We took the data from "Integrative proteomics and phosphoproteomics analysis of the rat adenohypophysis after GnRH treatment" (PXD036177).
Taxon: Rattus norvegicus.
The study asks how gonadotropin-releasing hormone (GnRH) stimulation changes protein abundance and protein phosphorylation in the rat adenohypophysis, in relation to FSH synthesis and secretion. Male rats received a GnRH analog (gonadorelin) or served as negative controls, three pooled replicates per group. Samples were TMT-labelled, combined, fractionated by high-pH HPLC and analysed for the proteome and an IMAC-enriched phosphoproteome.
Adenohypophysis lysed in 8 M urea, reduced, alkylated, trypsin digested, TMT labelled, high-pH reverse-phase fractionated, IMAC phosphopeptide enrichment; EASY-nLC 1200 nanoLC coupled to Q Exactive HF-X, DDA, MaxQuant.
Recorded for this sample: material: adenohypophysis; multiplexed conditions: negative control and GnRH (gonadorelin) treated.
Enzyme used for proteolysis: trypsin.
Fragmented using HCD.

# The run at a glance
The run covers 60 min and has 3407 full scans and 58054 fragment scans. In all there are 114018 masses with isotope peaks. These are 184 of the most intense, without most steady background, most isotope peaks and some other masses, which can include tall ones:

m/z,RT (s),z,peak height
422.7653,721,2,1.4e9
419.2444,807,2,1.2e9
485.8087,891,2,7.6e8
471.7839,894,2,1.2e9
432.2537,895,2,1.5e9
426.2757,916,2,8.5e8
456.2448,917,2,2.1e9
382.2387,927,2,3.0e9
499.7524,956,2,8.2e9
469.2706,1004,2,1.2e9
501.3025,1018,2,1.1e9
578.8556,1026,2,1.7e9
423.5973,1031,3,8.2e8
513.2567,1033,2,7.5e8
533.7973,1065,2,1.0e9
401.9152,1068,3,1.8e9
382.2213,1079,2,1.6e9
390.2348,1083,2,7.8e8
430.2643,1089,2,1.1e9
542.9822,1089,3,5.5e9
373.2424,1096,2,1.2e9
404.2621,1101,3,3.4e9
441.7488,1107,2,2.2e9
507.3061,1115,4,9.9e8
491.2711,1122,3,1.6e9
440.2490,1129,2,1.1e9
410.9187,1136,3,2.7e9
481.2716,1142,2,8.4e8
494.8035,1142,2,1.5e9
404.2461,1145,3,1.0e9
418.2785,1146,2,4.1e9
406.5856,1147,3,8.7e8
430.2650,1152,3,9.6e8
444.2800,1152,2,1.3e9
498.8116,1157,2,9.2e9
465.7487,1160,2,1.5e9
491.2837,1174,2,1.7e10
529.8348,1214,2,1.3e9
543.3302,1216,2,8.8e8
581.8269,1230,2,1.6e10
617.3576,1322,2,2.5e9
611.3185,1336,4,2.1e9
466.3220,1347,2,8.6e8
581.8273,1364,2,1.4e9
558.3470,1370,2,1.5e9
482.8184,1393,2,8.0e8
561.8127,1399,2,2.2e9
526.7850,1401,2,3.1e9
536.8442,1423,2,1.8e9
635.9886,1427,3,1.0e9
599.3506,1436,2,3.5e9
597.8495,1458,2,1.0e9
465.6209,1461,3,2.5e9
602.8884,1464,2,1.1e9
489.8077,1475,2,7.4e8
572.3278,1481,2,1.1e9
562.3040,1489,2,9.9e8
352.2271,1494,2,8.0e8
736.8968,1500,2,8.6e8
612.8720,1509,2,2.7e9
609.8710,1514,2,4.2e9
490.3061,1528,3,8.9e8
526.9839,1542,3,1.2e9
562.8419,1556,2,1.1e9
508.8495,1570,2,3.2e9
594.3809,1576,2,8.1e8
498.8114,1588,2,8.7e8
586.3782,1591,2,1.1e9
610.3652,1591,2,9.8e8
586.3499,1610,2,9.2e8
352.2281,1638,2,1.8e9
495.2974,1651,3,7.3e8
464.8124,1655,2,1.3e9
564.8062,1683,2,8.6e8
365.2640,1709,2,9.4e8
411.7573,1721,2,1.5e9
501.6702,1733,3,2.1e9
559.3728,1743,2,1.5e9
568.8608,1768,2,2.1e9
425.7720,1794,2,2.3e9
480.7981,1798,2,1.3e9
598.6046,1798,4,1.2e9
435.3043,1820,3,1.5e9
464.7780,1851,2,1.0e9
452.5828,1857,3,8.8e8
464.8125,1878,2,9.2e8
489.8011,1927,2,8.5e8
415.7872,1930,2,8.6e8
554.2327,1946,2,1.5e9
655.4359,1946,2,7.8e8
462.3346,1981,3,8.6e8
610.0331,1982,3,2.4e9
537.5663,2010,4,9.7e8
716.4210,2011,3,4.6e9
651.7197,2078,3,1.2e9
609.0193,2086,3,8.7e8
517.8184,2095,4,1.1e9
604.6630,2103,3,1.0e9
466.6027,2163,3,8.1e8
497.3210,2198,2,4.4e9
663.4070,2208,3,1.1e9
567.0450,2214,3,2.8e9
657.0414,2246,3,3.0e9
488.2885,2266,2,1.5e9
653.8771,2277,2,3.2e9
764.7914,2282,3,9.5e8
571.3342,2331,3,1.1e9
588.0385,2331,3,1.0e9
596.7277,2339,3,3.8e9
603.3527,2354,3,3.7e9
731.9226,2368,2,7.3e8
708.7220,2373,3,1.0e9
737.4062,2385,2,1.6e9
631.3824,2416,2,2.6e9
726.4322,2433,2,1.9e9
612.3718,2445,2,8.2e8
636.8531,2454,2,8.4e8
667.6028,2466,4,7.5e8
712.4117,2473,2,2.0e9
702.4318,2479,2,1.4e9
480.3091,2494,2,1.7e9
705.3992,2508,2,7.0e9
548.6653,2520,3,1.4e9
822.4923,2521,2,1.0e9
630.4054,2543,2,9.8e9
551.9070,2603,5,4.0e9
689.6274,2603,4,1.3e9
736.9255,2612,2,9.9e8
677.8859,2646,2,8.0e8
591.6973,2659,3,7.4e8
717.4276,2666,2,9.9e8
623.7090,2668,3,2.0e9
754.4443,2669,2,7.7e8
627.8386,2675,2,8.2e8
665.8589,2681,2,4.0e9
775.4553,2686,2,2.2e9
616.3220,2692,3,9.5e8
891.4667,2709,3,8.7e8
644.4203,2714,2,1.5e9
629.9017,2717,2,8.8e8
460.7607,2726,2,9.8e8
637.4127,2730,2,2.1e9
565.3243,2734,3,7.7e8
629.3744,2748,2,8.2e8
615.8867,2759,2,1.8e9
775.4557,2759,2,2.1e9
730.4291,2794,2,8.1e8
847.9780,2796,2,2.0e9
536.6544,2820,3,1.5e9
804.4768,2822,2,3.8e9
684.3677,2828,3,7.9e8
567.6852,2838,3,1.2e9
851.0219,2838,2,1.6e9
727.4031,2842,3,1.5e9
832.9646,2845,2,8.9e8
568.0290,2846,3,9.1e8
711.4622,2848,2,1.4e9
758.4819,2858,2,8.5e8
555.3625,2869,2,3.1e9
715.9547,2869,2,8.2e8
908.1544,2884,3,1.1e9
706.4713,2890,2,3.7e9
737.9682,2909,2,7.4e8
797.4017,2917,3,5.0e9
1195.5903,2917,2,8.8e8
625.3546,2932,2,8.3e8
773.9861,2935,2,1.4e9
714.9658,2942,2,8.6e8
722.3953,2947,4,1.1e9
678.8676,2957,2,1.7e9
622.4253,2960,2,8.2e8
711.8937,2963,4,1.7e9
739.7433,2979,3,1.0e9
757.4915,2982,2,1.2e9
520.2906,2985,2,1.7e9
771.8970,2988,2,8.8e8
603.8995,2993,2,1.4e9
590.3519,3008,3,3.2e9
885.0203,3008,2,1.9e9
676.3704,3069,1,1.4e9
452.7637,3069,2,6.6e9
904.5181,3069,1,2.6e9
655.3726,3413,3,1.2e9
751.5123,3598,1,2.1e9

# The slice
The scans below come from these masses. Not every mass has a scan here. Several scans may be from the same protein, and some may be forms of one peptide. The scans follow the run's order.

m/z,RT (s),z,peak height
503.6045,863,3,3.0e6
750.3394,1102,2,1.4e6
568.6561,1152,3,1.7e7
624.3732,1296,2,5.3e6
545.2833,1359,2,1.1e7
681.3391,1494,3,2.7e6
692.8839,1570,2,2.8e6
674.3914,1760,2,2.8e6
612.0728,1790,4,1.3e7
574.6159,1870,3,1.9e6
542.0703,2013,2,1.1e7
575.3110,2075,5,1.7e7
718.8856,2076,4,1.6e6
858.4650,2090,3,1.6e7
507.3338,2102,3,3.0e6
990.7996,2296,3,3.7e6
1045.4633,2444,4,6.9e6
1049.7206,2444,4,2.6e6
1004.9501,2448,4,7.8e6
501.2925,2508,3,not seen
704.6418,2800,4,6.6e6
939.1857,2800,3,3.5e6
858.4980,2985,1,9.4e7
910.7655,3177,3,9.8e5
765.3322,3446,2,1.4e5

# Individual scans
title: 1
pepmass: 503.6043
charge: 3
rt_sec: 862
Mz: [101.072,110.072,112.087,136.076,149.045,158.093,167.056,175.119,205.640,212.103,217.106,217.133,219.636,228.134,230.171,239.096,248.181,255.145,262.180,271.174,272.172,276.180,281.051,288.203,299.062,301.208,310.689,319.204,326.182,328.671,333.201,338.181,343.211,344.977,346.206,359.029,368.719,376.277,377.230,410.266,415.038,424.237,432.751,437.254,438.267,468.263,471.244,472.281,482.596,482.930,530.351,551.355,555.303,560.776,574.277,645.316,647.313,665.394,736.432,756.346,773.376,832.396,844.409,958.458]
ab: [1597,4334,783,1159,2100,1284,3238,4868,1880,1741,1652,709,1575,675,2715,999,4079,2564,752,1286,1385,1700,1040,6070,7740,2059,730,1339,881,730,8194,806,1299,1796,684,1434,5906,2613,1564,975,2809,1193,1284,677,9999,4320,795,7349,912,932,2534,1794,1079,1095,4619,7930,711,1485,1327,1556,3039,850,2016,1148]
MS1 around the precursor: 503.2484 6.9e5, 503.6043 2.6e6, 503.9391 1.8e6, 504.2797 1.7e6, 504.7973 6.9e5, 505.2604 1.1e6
Fragment ions:
y1 +R	175.119
y2 +P	272.172
y3 +A	343.211
y5 +AC(cam)	574.277
y6 +A	645.316
y7 +Q	773.376
y8 +A	844.409
y9 +N	958.458
b1 +(tmt)-A	301.208
b2 +H	438.267
b2++	219.636
b3 +L	551.355
b3++	276.180
b4 +N	665.394
b4++	333.201
b5 +A	736.432
b5++	368.719
b6++ +Q	432.751
b7++ +A	468.263
y1-NH3	158.093
y2-NH3	255.145
y3-NH3	326.182
y7-NH3	756.346
b6-NH3++	424.237
a2	410.266
int. LN	228.134
immonium Q	101.072
immonium H	110.072
immonium R-NH3	112.087
intact tag	230.171
Peptide candidates:
  (tmt)-AHLNAQAAC(cam)APR: 0.99
Source protein: Nestin (Nes, P21263)

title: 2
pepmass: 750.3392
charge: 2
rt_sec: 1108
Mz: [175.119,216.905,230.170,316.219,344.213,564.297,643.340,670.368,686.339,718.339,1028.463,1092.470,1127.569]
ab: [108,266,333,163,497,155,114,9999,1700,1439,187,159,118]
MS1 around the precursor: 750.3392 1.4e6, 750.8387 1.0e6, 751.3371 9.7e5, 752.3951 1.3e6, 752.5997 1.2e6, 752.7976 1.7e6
Fragment ions:
y1 +R	175.119
b1 +(tmt)-N	344.213
b4 +PAM	643.340
y9-CH4SO	1092.470
a1	316.219
p-CH4SO++	718.339
intact tag	230.170
Peptide candidates:
  (tmt)-NPAMM(ox)QEMM(ox)R: 0.30
  (tmt)-NPAMM(ox)QEM(ox)MR: 0.30
  (tmt)-NPAMMQEM(ox)M(ox)R: 0.25
  none of these: 0.15
Source protein: Ubiquilin 2 (Ubqln2, D4AA63)

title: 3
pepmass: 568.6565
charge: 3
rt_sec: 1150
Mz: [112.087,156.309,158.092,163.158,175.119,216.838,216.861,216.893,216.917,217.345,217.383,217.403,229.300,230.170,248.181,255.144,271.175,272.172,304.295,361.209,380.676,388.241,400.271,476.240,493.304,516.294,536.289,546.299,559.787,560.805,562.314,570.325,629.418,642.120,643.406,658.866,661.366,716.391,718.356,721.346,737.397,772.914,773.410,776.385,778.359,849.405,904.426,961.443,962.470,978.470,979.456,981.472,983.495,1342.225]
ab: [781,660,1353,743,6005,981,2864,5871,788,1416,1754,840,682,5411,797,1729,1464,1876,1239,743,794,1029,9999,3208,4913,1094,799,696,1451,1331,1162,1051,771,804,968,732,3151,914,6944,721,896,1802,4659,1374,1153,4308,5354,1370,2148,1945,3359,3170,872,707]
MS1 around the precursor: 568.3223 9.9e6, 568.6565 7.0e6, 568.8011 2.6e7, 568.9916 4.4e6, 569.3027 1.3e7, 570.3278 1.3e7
Fragment ions:
y1 +R	175.119
y2 +P	272.172
y5++ +GLK(tmt)	400.271
y7++ +AD	493.304
b2 +(tmt)-GT	388.241
b4 +GA	516.294
b6 +SD	718.356
b8 +AD	904.426
b9 +G	961.443
b11++ +LK(tmt)	716.391
y1-NH3	158.092
y2-NH3	255.144
p-H2O+++	562.314
immonium R-NH3	112.087
intact tag	230.170
Peptide candidates:
  (tmt)-GTGASDADGLK(tmt)PR with an M+1 precursor: 0.99
Source protein: Crystallin beta-gamma domain containing 1 (Crybg1, D3ZD79)

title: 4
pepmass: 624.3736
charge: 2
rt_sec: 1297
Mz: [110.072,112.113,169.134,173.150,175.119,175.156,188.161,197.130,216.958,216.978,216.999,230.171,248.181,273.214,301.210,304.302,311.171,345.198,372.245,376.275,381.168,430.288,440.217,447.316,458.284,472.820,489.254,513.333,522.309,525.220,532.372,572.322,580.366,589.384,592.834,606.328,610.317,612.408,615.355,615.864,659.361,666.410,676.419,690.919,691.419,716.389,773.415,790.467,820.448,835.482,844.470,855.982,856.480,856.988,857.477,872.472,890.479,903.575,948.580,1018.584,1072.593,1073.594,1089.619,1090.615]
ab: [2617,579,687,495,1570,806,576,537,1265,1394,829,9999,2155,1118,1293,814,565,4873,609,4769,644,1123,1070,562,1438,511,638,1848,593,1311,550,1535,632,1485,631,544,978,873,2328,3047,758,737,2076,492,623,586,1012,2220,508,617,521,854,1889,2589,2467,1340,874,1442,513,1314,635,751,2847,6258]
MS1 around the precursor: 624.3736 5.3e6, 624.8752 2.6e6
Fragment ions:
y1 +K(tmt)	376.275
y3 +GV	532.372
y4 +G	589.384
y5 +S	676.419
y6 +N	790.467
b1 +(tmt)-D	345.198
b2 +I	458.284
b3 +N	572.322
b4 +S	659.361
b5 +G	716.389
b7 +GV	872.472
a2	430.288
p-H2O++	615.355
p-NH3++	615.864
intact tag	230.171
Peptide candidates:
  (tmt)-DINSGGVK(tmt): 0.99
Source protein: Crystallin beta-gamma domain containing 1 (Crybg1, D3ZD79)

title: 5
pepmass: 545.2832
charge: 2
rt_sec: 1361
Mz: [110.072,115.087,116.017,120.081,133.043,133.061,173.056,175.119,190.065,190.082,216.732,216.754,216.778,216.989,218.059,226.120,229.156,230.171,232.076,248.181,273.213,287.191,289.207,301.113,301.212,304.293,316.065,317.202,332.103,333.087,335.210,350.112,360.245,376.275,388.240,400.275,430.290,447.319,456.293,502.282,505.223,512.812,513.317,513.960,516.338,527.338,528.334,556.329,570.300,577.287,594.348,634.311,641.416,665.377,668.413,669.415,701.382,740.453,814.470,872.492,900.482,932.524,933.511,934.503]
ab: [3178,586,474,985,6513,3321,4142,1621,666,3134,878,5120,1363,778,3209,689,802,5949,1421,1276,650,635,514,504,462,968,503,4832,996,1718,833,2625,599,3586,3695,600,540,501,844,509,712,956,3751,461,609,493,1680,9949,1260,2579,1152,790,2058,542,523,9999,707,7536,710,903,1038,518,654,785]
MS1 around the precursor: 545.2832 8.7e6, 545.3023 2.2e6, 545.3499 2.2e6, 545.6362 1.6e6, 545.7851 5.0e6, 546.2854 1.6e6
Fragment ions: no ion series assigned
Peptide candidates: unassigned

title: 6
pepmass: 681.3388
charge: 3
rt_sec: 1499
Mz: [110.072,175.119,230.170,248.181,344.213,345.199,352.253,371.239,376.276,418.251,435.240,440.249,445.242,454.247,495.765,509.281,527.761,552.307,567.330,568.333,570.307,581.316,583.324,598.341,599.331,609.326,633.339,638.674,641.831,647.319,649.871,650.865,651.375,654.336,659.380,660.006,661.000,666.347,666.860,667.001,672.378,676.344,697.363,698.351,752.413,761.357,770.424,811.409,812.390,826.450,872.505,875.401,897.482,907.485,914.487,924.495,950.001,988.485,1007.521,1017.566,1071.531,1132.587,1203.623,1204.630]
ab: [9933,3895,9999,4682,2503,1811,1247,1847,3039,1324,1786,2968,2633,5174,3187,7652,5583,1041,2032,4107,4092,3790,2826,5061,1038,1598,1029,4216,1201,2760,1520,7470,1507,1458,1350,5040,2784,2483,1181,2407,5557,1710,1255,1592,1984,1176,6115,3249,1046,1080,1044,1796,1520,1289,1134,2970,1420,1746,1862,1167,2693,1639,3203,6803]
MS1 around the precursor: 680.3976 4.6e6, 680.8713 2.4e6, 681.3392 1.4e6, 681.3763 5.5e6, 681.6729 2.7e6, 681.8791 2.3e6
Fragment ions:
y1 +R	175.119
y3 +IM(ox)	435.240
y5 +PD	647.319
y6 +N	761.357
y7 +N	875.401
y8 +L	988.485
b1 +(tmt)-N	344.213
b3 +PE	570.307
b5 +IS	770.424
b6 +H	907.485
b6++	454.247
b7++ +M(ox)	527.761
b10++ +LNN	698.351
y3-CH4SO	371.239
y5-CH4SO	583.324
y6-CH4SO	697.363
y7-CH4SO	811.409
y8-CH4SO	924.495
y9-CH4SO	1071.531
b3-H2O	552.307
b5-H2O	752.413
b6-H2O++	445.242
p-CH4SO+++	660.006
immonium H	110.072
intact tag	230.170
Peptide candidates:
  (tmt)-NPEISHM(ox)LNNPDIM(ox)R: 0.99
Source protein: a variant or close relative of Ubiquilin 2 (Ubqln2, D4AA63)

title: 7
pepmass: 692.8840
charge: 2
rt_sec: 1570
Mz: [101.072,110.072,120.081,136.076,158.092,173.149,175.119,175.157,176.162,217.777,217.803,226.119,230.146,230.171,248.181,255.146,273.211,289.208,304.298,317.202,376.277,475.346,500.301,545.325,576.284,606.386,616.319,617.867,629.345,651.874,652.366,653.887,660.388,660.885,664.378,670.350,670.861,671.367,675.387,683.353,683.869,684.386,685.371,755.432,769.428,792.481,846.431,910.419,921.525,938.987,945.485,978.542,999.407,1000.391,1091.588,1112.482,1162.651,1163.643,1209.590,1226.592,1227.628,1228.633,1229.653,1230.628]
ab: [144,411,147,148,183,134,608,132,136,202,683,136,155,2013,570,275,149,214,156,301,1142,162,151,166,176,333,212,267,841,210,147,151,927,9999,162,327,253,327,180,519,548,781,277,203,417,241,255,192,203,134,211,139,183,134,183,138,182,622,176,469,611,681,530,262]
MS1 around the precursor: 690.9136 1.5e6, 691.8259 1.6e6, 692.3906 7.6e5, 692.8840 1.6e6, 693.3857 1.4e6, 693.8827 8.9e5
Fragment ions:
y1 +K(tmt)	376.277
y2 +V	475.346
y3 +M	606.386
y5 +SV	792.481
y6 +E	921.525
b1 +(tmt)-S	317.202
b6	910.419
b4-CH4SO	616.319
a1	289.208
p-CH4SO++	660.885
p-H2O++	683.869
intact tag	230.171
Peptide candidates:
  (tmt)-SM(ox)ESVMVK(tmt): 0.90
Source protein: DNA-directed RNA polymerase subunit (Polr2a, D4A5A6)

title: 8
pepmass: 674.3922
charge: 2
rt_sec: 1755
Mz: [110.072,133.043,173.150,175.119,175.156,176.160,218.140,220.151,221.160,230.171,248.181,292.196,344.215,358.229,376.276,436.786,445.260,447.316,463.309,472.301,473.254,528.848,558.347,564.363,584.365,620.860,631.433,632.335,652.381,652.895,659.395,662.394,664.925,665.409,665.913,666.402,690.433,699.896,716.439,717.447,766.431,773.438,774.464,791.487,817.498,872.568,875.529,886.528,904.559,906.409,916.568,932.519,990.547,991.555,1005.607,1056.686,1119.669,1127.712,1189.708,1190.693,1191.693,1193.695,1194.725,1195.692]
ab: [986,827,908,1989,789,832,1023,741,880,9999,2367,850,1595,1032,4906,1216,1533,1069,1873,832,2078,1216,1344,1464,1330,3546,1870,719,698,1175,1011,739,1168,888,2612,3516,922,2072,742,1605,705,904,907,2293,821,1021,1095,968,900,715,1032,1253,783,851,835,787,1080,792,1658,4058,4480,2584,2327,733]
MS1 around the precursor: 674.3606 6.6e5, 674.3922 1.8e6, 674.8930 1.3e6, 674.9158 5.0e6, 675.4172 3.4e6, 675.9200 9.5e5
Fragment ions:
y1 +K(tmt)	376.276
y4 +PLM	717.447
y5 +G	774.464
y6 +T	875.529
y7 +D	990.547
b1 +(tmt)-Q	358.229
b2 +D	473.254
a2	445.260
intact tag	230.171
y7 M+1	991.555
Peptide candidates:
  (tmt)-QDTGPLMK(tmt): 0.90
Source protein: DNA-directed RNA polymerase subunit (Polr2a, D4A5A6)
Probably co-isolated: (tmt)-NTITNLSK(tmt), charge 2, m/z 674.92; its peaks: y2 463.309, b3 558.347, b4 659.395, y4 690.433, b5 773.438, y6 904.559, y7 1005.607

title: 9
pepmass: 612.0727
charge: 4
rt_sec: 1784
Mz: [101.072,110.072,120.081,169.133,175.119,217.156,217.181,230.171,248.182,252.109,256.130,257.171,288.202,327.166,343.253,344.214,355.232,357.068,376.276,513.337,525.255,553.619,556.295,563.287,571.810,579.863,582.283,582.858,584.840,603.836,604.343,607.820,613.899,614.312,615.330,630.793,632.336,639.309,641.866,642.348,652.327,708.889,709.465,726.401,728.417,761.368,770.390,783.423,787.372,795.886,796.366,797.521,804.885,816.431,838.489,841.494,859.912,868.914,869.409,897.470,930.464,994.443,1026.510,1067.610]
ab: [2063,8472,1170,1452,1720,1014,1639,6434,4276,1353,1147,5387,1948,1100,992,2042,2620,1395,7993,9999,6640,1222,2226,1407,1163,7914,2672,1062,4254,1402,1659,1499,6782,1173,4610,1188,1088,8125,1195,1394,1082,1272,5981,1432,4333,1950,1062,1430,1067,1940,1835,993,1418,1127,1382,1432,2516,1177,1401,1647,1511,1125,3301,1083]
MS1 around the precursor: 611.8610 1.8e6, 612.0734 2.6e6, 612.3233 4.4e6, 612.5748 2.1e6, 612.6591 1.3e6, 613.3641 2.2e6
Fragment ions:
y1 +K(tmt)	376.276
y2 +H	513.337
y2++	257.171
y4 +PV	709.465
y4++	355.232
y8++	584.840
y9++ +N	641.866
b1 +(tmt)-N	344.214
b3 +PD	556.295
b5 +GL	726.401
b6 +G	783.423
b7 +N	897.470
b8 +E	1026.510
b9++ +H	582.283
b10++ +N	639.309
b12++ +PF	761.368
b13++ +S	804.885
b14++ +Q	868.914
b10-NH3++	630.793
b13-H2O++	795.886
b13-NH3++	796.366
b14-H2O++	859.912
p-NH3++++	607.820
int. HN	252.109
immonium Q	101.072
immonium H	110.072
immonium F	120.081
intact tag	230.171
b14++ M+1	869.409
Peptide candidates:
  (tmt)-NPDGLGNEHNPFSQPVHK(tmt): 0.99
Source protein: Crystallin beta-gamma domain containing 1 (Crybg1, D3ZD79)

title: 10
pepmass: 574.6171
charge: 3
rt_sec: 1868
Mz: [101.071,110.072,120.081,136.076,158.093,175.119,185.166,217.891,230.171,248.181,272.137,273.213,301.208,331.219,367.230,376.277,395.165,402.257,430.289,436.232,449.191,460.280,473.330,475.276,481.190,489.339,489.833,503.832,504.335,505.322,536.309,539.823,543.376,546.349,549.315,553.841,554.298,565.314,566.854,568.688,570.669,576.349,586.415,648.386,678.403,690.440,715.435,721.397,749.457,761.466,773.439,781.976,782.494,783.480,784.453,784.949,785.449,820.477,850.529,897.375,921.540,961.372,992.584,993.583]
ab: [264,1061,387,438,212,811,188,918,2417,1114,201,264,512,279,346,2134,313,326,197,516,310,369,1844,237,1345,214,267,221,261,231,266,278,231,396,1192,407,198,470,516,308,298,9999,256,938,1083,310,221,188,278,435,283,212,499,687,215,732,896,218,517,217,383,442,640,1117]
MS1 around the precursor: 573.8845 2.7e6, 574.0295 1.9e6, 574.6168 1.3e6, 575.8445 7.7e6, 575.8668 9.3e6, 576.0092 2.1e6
Fragment ions:
y1 +R	175.119
y3 +FN	436.232
y4 +I	549.315
y5 +V	648.386
y6 +I	761.466
b1 +(tmt)-H	367.230
b4++ +M(ox)C(cam)D	395.165
b6 +GD	961.372
b6++	481.190
y1-NH3	158.093
y2-NH3	272.137
b6-CH4SO	897.375
immonium H	110.072
immonium F	120.081
intact tag	230.171
Peptide candidates:
  (tmt)-HM(ox)C(cam)DGDIVIFNR: 0.99
Source protein: DNA-directed RNA polymerase subunit (Polr2a, D4A5A6)

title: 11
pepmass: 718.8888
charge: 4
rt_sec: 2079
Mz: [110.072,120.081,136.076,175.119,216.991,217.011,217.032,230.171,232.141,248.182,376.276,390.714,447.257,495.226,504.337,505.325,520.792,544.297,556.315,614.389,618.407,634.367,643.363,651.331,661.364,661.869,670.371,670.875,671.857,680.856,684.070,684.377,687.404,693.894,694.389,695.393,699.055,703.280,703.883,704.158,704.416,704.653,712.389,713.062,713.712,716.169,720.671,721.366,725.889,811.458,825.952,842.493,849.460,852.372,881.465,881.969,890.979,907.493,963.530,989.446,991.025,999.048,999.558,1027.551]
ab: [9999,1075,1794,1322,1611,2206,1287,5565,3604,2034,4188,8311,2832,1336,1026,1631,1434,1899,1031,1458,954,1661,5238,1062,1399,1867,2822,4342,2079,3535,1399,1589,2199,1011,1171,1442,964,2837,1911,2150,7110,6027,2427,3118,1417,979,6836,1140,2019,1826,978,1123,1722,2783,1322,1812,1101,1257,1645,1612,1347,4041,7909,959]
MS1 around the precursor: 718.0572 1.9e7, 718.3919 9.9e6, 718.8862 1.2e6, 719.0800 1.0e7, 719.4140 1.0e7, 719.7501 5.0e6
Fragment ions:
y1 +K(tmt)	376.276
y3 +HT	614.389
y5 +ID	842.493
y10++	725.889
y13++ +PDV	881.465
b4	544.297
b5 +V	643.363
b6++ +H	390.714
b7++ +I	447.257
b8++ +F	520.792
b9++ +A	556.315
y4-NH3	712.389
y10-CH4SO++	693.894
y13-CH4SO++	849.460
immonium H	110.072
immonium F	120.081
intact tag	230.171
y10-CH4SO++ M+1	694.389
y13++ M+1	881.969
Peptide candidates:
  (tmt)-GGAEVHIFAPDVPQM(ox)HVIDHTK(tmt): 0.90
Source protein: ES1 protein homolog, mitochondrial (P56571)

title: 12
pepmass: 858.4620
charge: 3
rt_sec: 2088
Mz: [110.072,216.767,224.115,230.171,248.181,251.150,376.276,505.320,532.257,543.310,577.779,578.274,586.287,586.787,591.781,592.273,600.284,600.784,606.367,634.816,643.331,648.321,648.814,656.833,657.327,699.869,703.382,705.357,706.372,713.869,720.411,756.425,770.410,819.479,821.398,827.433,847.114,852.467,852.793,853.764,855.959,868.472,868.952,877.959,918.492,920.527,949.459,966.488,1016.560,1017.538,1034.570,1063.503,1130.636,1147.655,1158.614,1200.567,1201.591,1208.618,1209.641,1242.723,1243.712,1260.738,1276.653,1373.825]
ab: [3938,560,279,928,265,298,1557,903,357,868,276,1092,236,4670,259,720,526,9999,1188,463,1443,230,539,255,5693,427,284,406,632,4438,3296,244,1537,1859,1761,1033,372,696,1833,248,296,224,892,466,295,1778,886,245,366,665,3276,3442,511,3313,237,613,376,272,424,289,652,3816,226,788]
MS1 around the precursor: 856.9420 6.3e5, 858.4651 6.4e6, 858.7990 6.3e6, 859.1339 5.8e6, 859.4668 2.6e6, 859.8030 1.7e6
Fragment ions:
y1 +K(tmt)	376.276
y2 +E	505.320
y3 +T	606.367
y4 +N	720.411
y5 +V	819.479
y6 +T	920.527
y7 +N	1034.570
y8 +L	1147.655
y9 +I	1260.738
y10 +I	1373.825
b4	543.310
b5 +Y	706.372
b6 +D	821.398
b7 +Q	949.459
b8 +N	1063.503
b9 +H	1200.567
b9++	600.784
b10++ +I	657.327
b11++ +I	713.869
b12++ +L	770.410
b13++ +N	827.433
b14++ +T	877.959
y4-NH3	703.382
y7-H2O	1016.560
y7-NH3	1017.538
y8-NH3	1130.636
y9-H2O	1242.723
y9-NH3	1243.712
b9-H2O++	591.781
b9-NH3++	592.273
b10-H2O++	648.321
b10-NH3++	648.814
b11-NH3++	705.357
b14-H2O++	868.952
b15-H2O++	918.492
p-H2O+++	852.467
p-NH3+++	852.793
int. HI	251.150
immonium H	110.072
intact tag	230.171
Peptide candidates:
  (tmt)-GGAQYDQNHIILNTVNTEK(tmt): 0.99
Source protein: Crystallin beta-gamma domain containing 1 (Crybg1, D3ZD79)

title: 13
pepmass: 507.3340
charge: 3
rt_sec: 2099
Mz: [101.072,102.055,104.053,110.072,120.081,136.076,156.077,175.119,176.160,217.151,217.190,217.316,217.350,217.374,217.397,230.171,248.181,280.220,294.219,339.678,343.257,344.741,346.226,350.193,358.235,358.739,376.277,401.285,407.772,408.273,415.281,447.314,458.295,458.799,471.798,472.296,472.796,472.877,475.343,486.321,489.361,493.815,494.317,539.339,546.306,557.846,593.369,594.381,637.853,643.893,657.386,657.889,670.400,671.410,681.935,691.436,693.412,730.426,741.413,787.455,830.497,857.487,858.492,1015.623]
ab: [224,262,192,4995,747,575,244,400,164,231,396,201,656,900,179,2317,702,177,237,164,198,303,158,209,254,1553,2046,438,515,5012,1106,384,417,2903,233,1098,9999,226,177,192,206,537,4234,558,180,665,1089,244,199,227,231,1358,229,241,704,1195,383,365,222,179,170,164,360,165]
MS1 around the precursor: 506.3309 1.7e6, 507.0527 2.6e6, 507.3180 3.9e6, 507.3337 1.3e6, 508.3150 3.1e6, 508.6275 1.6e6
Fragment ions:
y1 +K(tmt)	376.277
y2 +A	447.314
y3 +F	594.381
y4 +P	691.436
y4++	346.226
b1++ +(tmt)-K(tmt)	294.219
b2++ +E	358.739
b3++ +I	415.281
immonium E	102.055
immonium F	120.081
intact tag	230.171
Peptide candidates:
  (tmt)-K(tmt)EIPFAK(tmt): 0.85
  none of these: 0.15
Source protein: DNA replication licensing factor MCM6 (Mcm6, A0ABK0L4H1)

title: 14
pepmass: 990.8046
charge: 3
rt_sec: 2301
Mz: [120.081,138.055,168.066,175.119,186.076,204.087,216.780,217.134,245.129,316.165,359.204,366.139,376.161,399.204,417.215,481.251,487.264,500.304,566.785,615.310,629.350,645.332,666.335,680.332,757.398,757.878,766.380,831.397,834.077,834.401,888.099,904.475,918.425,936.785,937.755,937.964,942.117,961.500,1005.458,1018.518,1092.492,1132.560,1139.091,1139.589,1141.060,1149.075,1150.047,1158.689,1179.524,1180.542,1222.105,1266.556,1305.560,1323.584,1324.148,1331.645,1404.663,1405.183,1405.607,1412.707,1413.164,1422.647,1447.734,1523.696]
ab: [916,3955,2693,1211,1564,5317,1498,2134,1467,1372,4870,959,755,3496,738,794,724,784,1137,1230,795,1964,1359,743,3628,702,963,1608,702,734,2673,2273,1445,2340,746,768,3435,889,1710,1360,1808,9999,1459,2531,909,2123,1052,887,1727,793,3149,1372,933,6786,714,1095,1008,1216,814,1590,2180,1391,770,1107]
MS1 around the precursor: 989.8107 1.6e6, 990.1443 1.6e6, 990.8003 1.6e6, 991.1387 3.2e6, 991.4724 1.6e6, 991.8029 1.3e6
Fragment ions:
y1 +R	175.119
y3 +PS	359.204
y4 +Q	487.264
y6 +GT	645.332
y8 +GE	831.397
y9 +S	918.425
y10 +S	1005.458
y11 +S	1092.492
y12 +S	1179.524
y13 +S	1266.556
y14 +G	1323.584
y15 +V	1422.647
y16 +T	1523.696
b3 +(tmt)-AAQ	500.304
b4 +E	629.350
b6 +QF	904.475
b7 +G	961.500
b8 +G	1018.518
b9 +N	1132.560
y14-H2O	1305.560
int. PF-CO	217.134
int. PF	245.129
int. PFA	316.165
int. FGGN	376.161
int. PFAT	417.215
immonium F	120.081
Peptide candidates:
  (tmt)-AAQEQFGGNPFATVGSSSSSGEGTQPSR: 0.99
Source protein: Ubiquilin 2 (Ubqln2, D4AA63)

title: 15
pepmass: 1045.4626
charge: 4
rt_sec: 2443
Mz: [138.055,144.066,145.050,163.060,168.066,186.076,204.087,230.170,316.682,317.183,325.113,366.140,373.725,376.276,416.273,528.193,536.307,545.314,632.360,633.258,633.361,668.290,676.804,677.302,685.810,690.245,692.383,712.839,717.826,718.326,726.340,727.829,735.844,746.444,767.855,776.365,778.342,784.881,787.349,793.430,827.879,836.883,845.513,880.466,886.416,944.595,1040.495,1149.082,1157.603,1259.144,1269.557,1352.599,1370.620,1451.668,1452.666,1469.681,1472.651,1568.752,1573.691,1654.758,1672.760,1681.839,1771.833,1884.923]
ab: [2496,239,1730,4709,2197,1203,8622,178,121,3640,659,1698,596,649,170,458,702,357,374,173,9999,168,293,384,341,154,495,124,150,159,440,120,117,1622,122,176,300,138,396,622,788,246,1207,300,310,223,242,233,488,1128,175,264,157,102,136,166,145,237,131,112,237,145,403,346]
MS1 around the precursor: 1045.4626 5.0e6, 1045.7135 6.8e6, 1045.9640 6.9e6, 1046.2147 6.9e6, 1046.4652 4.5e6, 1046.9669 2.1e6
Fragment ions:
y1 +K(tmt)	376.276
y2 +C(cam)	536.307
y3 +P	633.361
y3++	317.183
y4 +I	746.444
y4++	373.725
y5 +V	845.513
b2 +(tmt)-SV	416.273
b3 +E	545.314
b4 +F	692.383
b5 +T	793.430
b6 +S	880.466
b7 +C(cam)	1040.495
b9 +ND	1269.557
b10 +T	1370.620
b11 +V	1469.681
b12 +V	1568.752
b13 +I	1681.839
b10-H2O	1352.599
b11-H2O	1451.668
b11-NH3	1452.666
HexNAc fragment	138.055
HexNAc fragment	144.066
HexNAc-2H2O	168.066
HexNAc-H2O	186.076
HexNAc	204.087
HexHexNAc	366.140
Hex2HexNAc	528.193
Y0++	1157.603
Y1++	1259.144
intact tag	230.170
Peptide candidates:
  (tmt)-SVEFTSC(cam)N(HexNAc2Hex9)DTVVIPC(cam)K(tmt): 0.90
Source protein: Isoform 2 of Leukocyte surface antigen CD47 (Cd47, P97829-2) (or a close relative)

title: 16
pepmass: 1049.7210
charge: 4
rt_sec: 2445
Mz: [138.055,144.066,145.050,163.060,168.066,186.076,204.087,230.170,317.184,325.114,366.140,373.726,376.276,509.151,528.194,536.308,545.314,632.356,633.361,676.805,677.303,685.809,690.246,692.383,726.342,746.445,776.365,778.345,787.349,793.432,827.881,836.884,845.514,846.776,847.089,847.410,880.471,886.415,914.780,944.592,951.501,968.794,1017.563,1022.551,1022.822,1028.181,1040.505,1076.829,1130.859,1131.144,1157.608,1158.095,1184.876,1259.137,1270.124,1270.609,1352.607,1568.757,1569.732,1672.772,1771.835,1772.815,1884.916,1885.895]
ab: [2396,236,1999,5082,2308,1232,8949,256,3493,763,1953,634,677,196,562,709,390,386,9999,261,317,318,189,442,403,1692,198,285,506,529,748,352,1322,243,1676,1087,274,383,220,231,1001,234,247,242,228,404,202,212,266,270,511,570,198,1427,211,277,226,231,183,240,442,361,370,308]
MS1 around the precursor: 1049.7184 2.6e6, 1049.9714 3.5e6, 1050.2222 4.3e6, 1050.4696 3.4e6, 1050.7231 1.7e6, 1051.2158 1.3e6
Fragment ions:
y1 +K(tmt)	376.276
y2 +C(cam)	536.308
y3 +P	633.361
y3++	317.184
y4 +I	746.445
y4++	373.726
y5 +V	845.514
b3 +(tmt)-SVE	545.314
b4 +F	692.383
b5 +T	793.432
b6 +S	880.471
b12	1568.757
b10-H2O	1352.607
HexNAc fragment	138.055
HexNAc fragment	144.066
HexNAc-2H2O	168.066
HexNAc-H2O	186.076
HexNAc	204.087
HexHexNAc	366.140
Hex2HexNAc	528.194
Y0++	1157.608
Y1++	1259.137
intact tag	230.170
Peptide candidates:
  (tmt)-SVEFTSC(cam)NDTVVIPC(cam)K(tmt), glycosylated (about 1882 Da of glycan, composition uncertain): 0.90
Source protein: Isoform 2 of Leukocyte surface antigen CD47 (Cd47, P97829-2) (or a close relative)

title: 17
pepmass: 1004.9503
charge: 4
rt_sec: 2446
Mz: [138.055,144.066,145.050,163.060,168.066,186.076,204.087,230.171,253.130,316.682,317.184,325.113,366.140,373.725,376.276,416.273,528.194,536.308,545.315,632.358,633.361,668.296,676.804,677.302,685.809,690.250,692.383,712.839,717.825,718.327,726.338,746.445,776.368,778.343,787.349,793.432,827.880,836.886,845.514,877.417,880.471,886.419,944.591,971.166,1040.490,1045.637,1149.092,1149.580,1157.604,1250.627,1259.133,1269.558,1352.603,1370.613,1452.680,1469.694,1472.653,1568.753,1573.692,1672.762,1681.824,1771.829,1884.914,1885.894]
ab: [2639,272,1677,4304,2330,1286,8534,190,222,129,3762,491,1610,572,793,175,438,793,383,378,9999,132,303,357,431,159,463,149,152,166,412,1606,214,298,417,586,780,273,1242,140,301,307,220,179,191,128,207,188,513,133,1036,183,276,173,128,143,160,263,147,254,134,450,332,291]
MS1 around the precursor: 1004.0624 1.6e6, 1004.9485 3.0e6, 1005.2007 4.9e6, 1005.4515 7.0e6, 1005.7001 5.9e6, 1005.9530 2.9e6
Fragment ions:
y1 +K(tmt)	376.276
y2 +C(cam)	536.308
y3 +P	633.361
y3++	317.184
y4 +I	746.445
y4++	373.725
y5 +V	845.514
y6 +V	944.591
y7 +T	1045.637
b2 +(tmt)-SV	416.273
b3 +E	545.315
b4 +F	692.383
b5 +T	793.432
b6 +S	880.471
b7 +C(cam)	1040.490
b9 +ND	1269.558
b10 +T	1370.613
b11 +V	1469.694
b12 +V	1568.753
b13 +I	1681.824
b10-H2O	1352.603
HexNAc fragment	138.055
HexNAc fragment	144.066
HexNAc-2H2O	168.066
HexNAc-H2O	186.076
HexNAc	204.087
HexHexNAc	366.140
Hex2HexNAc	528.194
Y0++	1157.604
Y1++	1259.133
intact tag	230.171
Peptide candidates:
  (tmt)-SVEFTSC(cam)N(HexNAc2Hex8)DTVVIPC(cam)K(tmt): 0.90
Source protein: Isoform 2 of Leukocyte surface antigen CD47 (Cd47, P97829-2) (or a close relative)

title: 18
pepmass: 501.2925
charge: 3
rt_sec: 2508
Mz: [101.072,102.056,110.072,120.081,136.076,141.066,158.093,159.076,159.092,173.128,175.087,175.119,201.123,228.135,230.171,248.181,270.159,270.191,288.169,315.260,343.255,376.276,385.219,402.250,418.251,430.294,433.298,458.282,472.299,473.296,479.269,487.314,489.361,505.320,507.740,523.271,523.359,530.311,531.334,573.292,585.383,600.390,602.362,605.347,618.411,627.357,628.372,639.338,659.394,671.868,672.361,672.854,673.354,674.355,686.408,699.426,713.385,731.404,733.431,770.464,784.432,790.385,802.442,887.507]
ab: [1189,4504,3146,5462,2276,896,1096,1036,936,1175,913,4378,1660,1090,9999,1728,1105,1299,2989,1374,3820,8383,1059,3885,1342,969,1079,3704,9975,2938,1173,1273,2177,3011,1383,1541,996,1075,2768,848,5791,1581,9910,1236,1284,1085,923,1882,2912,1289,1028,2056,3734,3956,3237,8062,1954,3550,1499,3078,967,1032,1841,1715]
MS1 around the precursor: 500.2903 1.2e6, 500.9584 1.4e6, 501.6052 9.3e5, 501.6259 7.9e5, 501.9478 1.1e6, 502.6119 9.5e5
Fragment ions:
y1 +R	175.119
y3 +NL	402.250
y5 +TV	602.362
y6 +E	731.404
y7 +A	802.442
b1 +(tmt)-I	343.255
b2 +E	472.299
b3 +L	585.383
b4 +N	699.426
b5 +A	770.464
y1-NH3	158.093
y2-H2O	270.191
y3-NH3	385.219
y7-H2O	784.432
a1	315.260
immonium E	102.056
intact tag	230.171
Peptide candidates:
  (tmt)-IELNAETVNLR with an M+1 precursor: 0.99
Source protein: Crystallin beta-gamma domain containing 1 (Crybg1, D3ZD79)

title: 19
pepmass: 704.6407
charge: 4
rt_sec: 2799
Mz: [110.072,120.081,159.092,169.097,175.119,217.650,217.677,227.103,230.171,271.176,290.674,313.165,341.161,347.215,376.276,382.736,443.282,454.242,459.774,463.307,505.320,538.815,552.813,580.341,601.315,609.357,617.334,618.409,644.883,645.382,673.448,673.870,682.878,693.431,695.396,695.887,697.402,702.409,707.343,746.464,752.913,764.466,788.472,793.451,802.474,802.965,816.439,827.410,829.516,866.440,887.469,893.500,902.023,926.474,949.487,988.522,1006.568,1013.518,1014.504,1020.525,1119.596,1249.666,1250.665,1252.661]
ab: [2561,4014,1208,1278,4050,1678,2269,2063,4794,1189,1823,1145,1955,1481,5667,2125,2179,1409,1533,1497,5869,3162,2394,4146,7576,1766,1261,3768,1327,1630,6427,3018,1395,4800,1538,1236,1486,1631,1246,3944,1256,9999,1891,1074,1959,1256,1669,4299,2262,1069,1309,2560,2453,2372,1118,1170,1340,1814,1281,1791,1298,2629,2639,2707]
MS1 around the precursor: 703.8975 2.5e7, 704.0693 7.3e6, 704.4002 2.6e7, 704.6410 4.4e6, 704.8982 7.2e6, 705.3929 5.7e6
Fragment ions:
y1 +K(tmt)	376.276
y2 +S	463.307
y4 +PI	673.448
y5 +D	788.472
y10++	697.402
y14++	902.023
b3 +(tmt)-ENQ	601.315
b5 +PE	827.410
b6 +V	926.474
b7 +S	1013.518
y11-NH3++	752.913
y14-NH3++	893.500
immonium H	110.072
intact tag	230.171
Peptide candidates:
  (tmt)-ENQPEVSPALQLLQNHDPISK(tmt): 0.90
Source protein: Crystallin beta-gamma domain containing 1 (Crybg1, D3ZD79)

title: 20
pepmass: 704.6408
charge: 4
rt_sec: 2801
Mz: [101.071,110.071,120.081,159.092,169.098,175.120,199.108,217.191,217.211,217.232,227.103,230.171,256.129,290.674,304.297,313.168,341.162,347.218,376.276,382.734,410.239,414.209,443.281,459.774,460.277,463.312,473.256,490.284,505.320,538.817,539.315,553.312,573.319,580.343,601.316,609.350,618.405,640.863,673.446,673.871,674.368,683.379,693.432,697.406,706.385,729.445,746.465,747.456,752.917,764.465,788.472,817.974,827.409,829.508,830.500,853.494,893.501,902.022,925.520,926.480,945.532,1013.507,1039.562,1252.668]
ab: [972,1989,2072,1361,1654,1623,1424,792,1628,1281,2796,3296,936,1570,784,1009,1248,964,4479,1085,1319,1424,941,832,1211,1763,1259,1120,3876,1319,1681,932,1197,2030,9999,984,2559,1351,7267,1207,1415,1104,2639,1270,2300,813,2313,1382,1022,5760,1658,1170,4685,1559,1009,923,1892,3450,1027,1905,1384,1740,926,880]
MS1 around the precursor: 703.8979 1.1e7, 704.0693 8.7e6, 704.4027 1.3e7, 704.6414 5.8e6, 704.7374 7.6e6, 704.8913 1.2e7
Same precursor as scan 19 and at about the same time. The peaks in common include that scan's b6, b7, y1, y2, y4, y5, y10++ and y14++.
Fragment ions:
y1 +K(tmt)	376.276
y2 +S	463.312
y4 +PI	673.446
y5 +D	788.472
y9++	640.863
y10++ +L	697.406
y12++ +LQ	817.974
y13++ +A	853.494
y14++ +P	902.022
y15++ +S	945.532
b2 +(tmt)-EN	473.256
b3 +Q	601.316
b5 +PE	827.409
b6 +V	926.480
b7 +S	1013.507
y11-NH3++	752.917
y14-NH3++	893.501
a3	573.319
int. PA	169.098
int. PE-CO	199.108
int. PE	227.103
int. SPA	256.129
int. PALQ	410.239
immonium Q	101.071
immonium H	110.071
intact tag	230.171
Peptide candidates:
  (tmt)-ENQPEVSPALQLLQNHDPISK(tmt): 0.99
Source protein: Crystallin beta-gamma domain containing 1 (Crybg1, D3ZD79)
Probably co-isolated: (tmt)-NVHLAPGWLM(ox)QLEK(tmt), charge 3, m/z 704.07; its peaks: b2 443.281, y2 505.320, b3 580.343, y3 618.405, y4 746.465, b5 764.465

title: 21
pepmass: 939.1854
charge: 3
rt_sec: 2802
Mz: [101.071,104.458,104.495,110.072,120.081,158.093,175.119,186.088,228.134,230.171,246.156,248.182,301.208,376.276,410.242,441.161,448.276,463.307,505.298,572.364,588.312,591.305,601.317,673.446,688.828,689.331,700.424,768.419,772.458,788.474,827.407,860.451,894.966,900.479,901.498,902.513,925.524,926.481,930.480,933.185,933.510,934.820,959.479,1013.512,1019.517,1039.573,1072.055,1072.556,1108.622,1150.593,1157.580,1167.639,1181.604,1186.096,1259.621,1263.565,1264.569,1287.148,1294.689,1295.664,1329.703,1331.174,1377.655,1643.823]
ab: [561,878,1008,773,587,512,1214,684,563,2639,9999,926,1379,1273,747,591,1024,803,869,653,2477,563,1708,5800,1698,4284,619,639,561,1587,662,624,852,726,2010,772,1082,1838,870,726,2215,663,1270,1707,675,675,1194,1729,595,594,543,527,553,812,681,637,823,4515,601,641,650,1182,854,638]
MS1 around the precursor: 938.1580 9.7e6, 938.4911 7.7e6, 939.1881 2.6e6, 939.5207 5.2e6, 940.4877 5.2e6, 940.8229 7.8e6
Same neutral mass as scan 20, at another charge and at about the same time. The peaks in common include scan 20's b3, b5, b6, b7, y1, y2, y4 and y5.
Fragment ions:
y1 +K(tmt)	376.276
y2 +S	463.307
y4 +PI	673.446
y5 +D	788.474
y6 +H	925.524
y7 +N	1039.573
y8 +Q	1167.639
b3 +(tmt)-ENQ	601.317
b5 +PE	827.407
b6 +V	926.481
b7 +S	1013.512
b9 +PA	1181.604
b10 +L	1294.689
b17++	1072.055
p-H2O+++	933.185
p-NH3+++	933.510
int. PALQ	410.242
immonium Q	101.071
immonium H	110.072
intact tag	230.171
b17++ M+1	1072.556
Peptide candidates:
  (tmt)-ENQPEVSPALQLLQNHDPISK(tmt): 0.99
Source protein: Crystallin beta-gamma domain containing 1 (Crybg1, D3ZD79)

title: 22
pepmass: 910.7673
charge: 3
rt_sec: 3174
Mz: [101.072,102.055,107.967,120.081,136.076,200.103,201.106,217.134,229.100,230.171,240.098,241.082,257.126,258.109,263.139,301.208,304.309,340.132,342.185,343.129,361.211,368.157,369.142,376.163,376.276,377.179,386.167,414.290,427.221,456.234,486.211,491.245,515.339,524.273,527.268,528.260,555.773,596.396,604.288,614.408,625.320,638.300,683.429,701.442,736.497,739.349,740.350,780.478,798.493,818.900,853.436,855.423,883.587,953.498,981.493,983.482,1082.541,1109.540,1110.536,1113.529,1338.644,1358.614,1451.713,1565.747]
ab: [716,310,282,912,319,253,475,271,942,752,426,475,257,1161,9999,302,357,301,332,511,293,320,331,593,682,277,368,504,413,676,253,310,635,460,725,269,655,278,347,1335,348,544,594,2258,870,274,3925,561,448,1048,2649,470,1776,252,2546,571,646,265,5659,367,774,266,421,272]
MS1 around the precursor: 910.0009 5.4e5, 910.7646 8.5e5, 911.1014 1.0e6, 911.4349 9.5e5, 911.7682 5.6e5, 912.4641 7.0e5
Fragment ions:
y2 +PF	263.139
y3 +N	377.179
y6 +FGG	638.300
b1 +(tmt)-M	361.211
b2 +Y	524.273
b3 +T	625.320
b4 +D	740.350
b5 +I	853.436
b6 +Q	981.493
b7 +E	1110.536
b9 +PM	1338.644
b10 +L	1451.713
b11 +N	1565.747
a6	953.498
a7	1082.541
int. AQ	200.103
int. PM-CO	201.106
int. PM	229.100
int. QE-H2O	240.098
int. NAA	257.126
int. QE	258.109
int. PML	342.185
int. QEQ-H2O	368.157
int. FGGN	376.163
int. QEQ	386.167
int. PMLNA	527.268
immonium Q	101.072
immonium E	102.055
immonium F	120.081
immonium Y	136.076
intact tag	230.171
Peptide candidates:
  (tmt)-MYTDIQEPMLNAAQEQFGGNPF: 0.99
Source protein: Ubiquilin 2 (Ubqln2, D4AA63)

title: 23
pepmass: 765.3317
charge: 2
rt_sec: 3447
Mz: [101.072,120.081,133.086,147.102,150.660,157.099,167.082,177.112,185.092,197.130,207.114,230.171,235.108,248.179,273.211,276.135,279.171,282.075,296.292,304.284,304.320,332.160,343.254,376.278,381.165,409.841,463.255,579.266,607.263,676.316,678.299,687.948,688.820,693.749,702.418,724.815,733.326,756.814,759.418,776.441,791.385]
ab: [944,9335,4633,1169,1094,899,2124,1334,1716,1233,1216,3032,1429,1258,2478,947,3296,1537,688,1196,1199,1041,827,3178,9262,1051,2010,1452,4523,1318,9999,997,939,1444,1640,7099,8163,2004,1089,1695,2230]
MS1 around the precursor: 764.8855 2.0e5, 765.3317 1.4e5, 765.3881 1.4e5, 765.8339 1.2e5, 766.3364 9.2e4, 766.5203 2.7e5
Fragment ions: no ion series assigned
Peptide candidates: no confident match

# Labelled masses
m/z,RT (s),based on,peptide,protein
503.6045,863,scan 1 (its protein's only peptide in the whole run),(tmt)-AHLNAQAAC(cam)APR,Nes (rests on one peptide)
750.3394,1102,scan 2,(tmt)-NPAMM(ox)QEMM(ox)R (site uncertain),Ubqln2
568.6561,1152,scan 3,(tmt)-GTGASDADGLK(tmt)PR with an M+1 precursor,Crybg1
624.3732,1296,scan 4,(tmt)-DINSGGVK(tmt),Crybg1
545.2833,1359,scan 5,unknown,-
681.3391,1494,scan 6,(tmt)-NPEISHM(ox)LNNPDIM(ox)R,a variant or close relative of Ubqln2
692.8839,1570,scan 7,(tmt)-SM(ox)ESVMVK(tmt),Polr2a
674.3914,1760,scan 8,(tmt)-QDTGPLMK(tmt),Polr2a
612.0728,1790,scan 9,(tmt)-NPDGLGNEHNPFSQPVHK(tmt),Crybg1
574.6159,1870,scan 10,(tmt)-HM(ox)C(cam)DGDIVIFNR,Polr2a
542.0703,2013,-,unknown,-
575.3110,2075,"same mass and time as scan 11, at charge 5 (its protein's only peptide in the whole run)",(tmt)-GGAEVHIFAPDVPQM(ox)HVIDHTK(tmt),"ES1 protein homolog, mitochondrial (P56571) (rests on one peptide)"
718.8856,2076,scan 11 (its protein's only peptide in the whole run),(tmt)-GGAEVHIFAPDVPQM(ox)HVIDHTK(tmt),"ES1 protein homolog, mitochondrial (P56571) (rests on one peptide)"
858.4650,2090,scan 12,(tmt)-GGAQYDQNHIILNTVNTEK(tmt),Crybg1
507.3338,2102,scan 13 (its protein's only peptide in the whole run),(tmt)-K(tmt)EIPFAK(tmt),Mcm6 (rests on one peptide)
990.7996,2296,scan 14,(tmt)-AAQEQFGGNPFATVGSSSSSGEGTQPSR,Ubqln2
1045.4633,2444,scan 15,(tmt)-SVEFTSC(cam)N(HexNAc2Hex9)DTVVIPC(cam)K(tmt),Cd47 (or a close relative)
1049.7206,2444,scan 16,"(tmt)-SVEFTSC(cam)NDTVVIPC(cam)K(tmt), glycosylated (about 1882 Da of glycan, composition uncertain)",Cd47 (or a close relative)
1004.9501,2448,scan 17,(tmt)-SVEFTSC(cam)N(HexNAc2Hex8)DTVVIPC(cam)K(tmt),Cd47 (or a close relative)
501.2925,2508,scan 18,(tmt)-IELNAETVNLR with an M+1 precursor,Crybg1
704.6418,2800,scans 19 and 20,(tmt)-ENQPEVSPALQLLQNHDPISK(tmt),Crybg1
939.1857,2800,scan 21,(tmt)-ENQPEVSPALQLLQNHDPISK(tmt),Crybg1
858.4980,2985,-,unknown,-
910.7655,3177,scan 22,(tmt)-MYTDIQEPMLNAAQEQFGGNPF,Ubqln2
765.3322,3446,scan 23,unknown,-

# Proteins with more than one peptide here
- Scans 2, 6, 14 and 22: 4 peptides of Ubiquilin 2 (Ubqln2, D4AA63) or of its close relatives.
- Scans 3, 4, 9, 12, 18, 19, 20 and 21: 6 peptides of Crystallin beta-gamma domain containing 1 (Crybg1, D3ZD79). These scans cover residues 572-584, 616-633, 1121-1141, 1181-1188, 1876-1886 and 2052-2070 of its 2080 residues.
- Scans 7, 8 and 10: 3 peptides of DNA-directed RNA polymerase subunit (Polr2a, D4A5A6). These scans cover residues 449-460, 867-874 and 1422-1429 of its 1970 residues.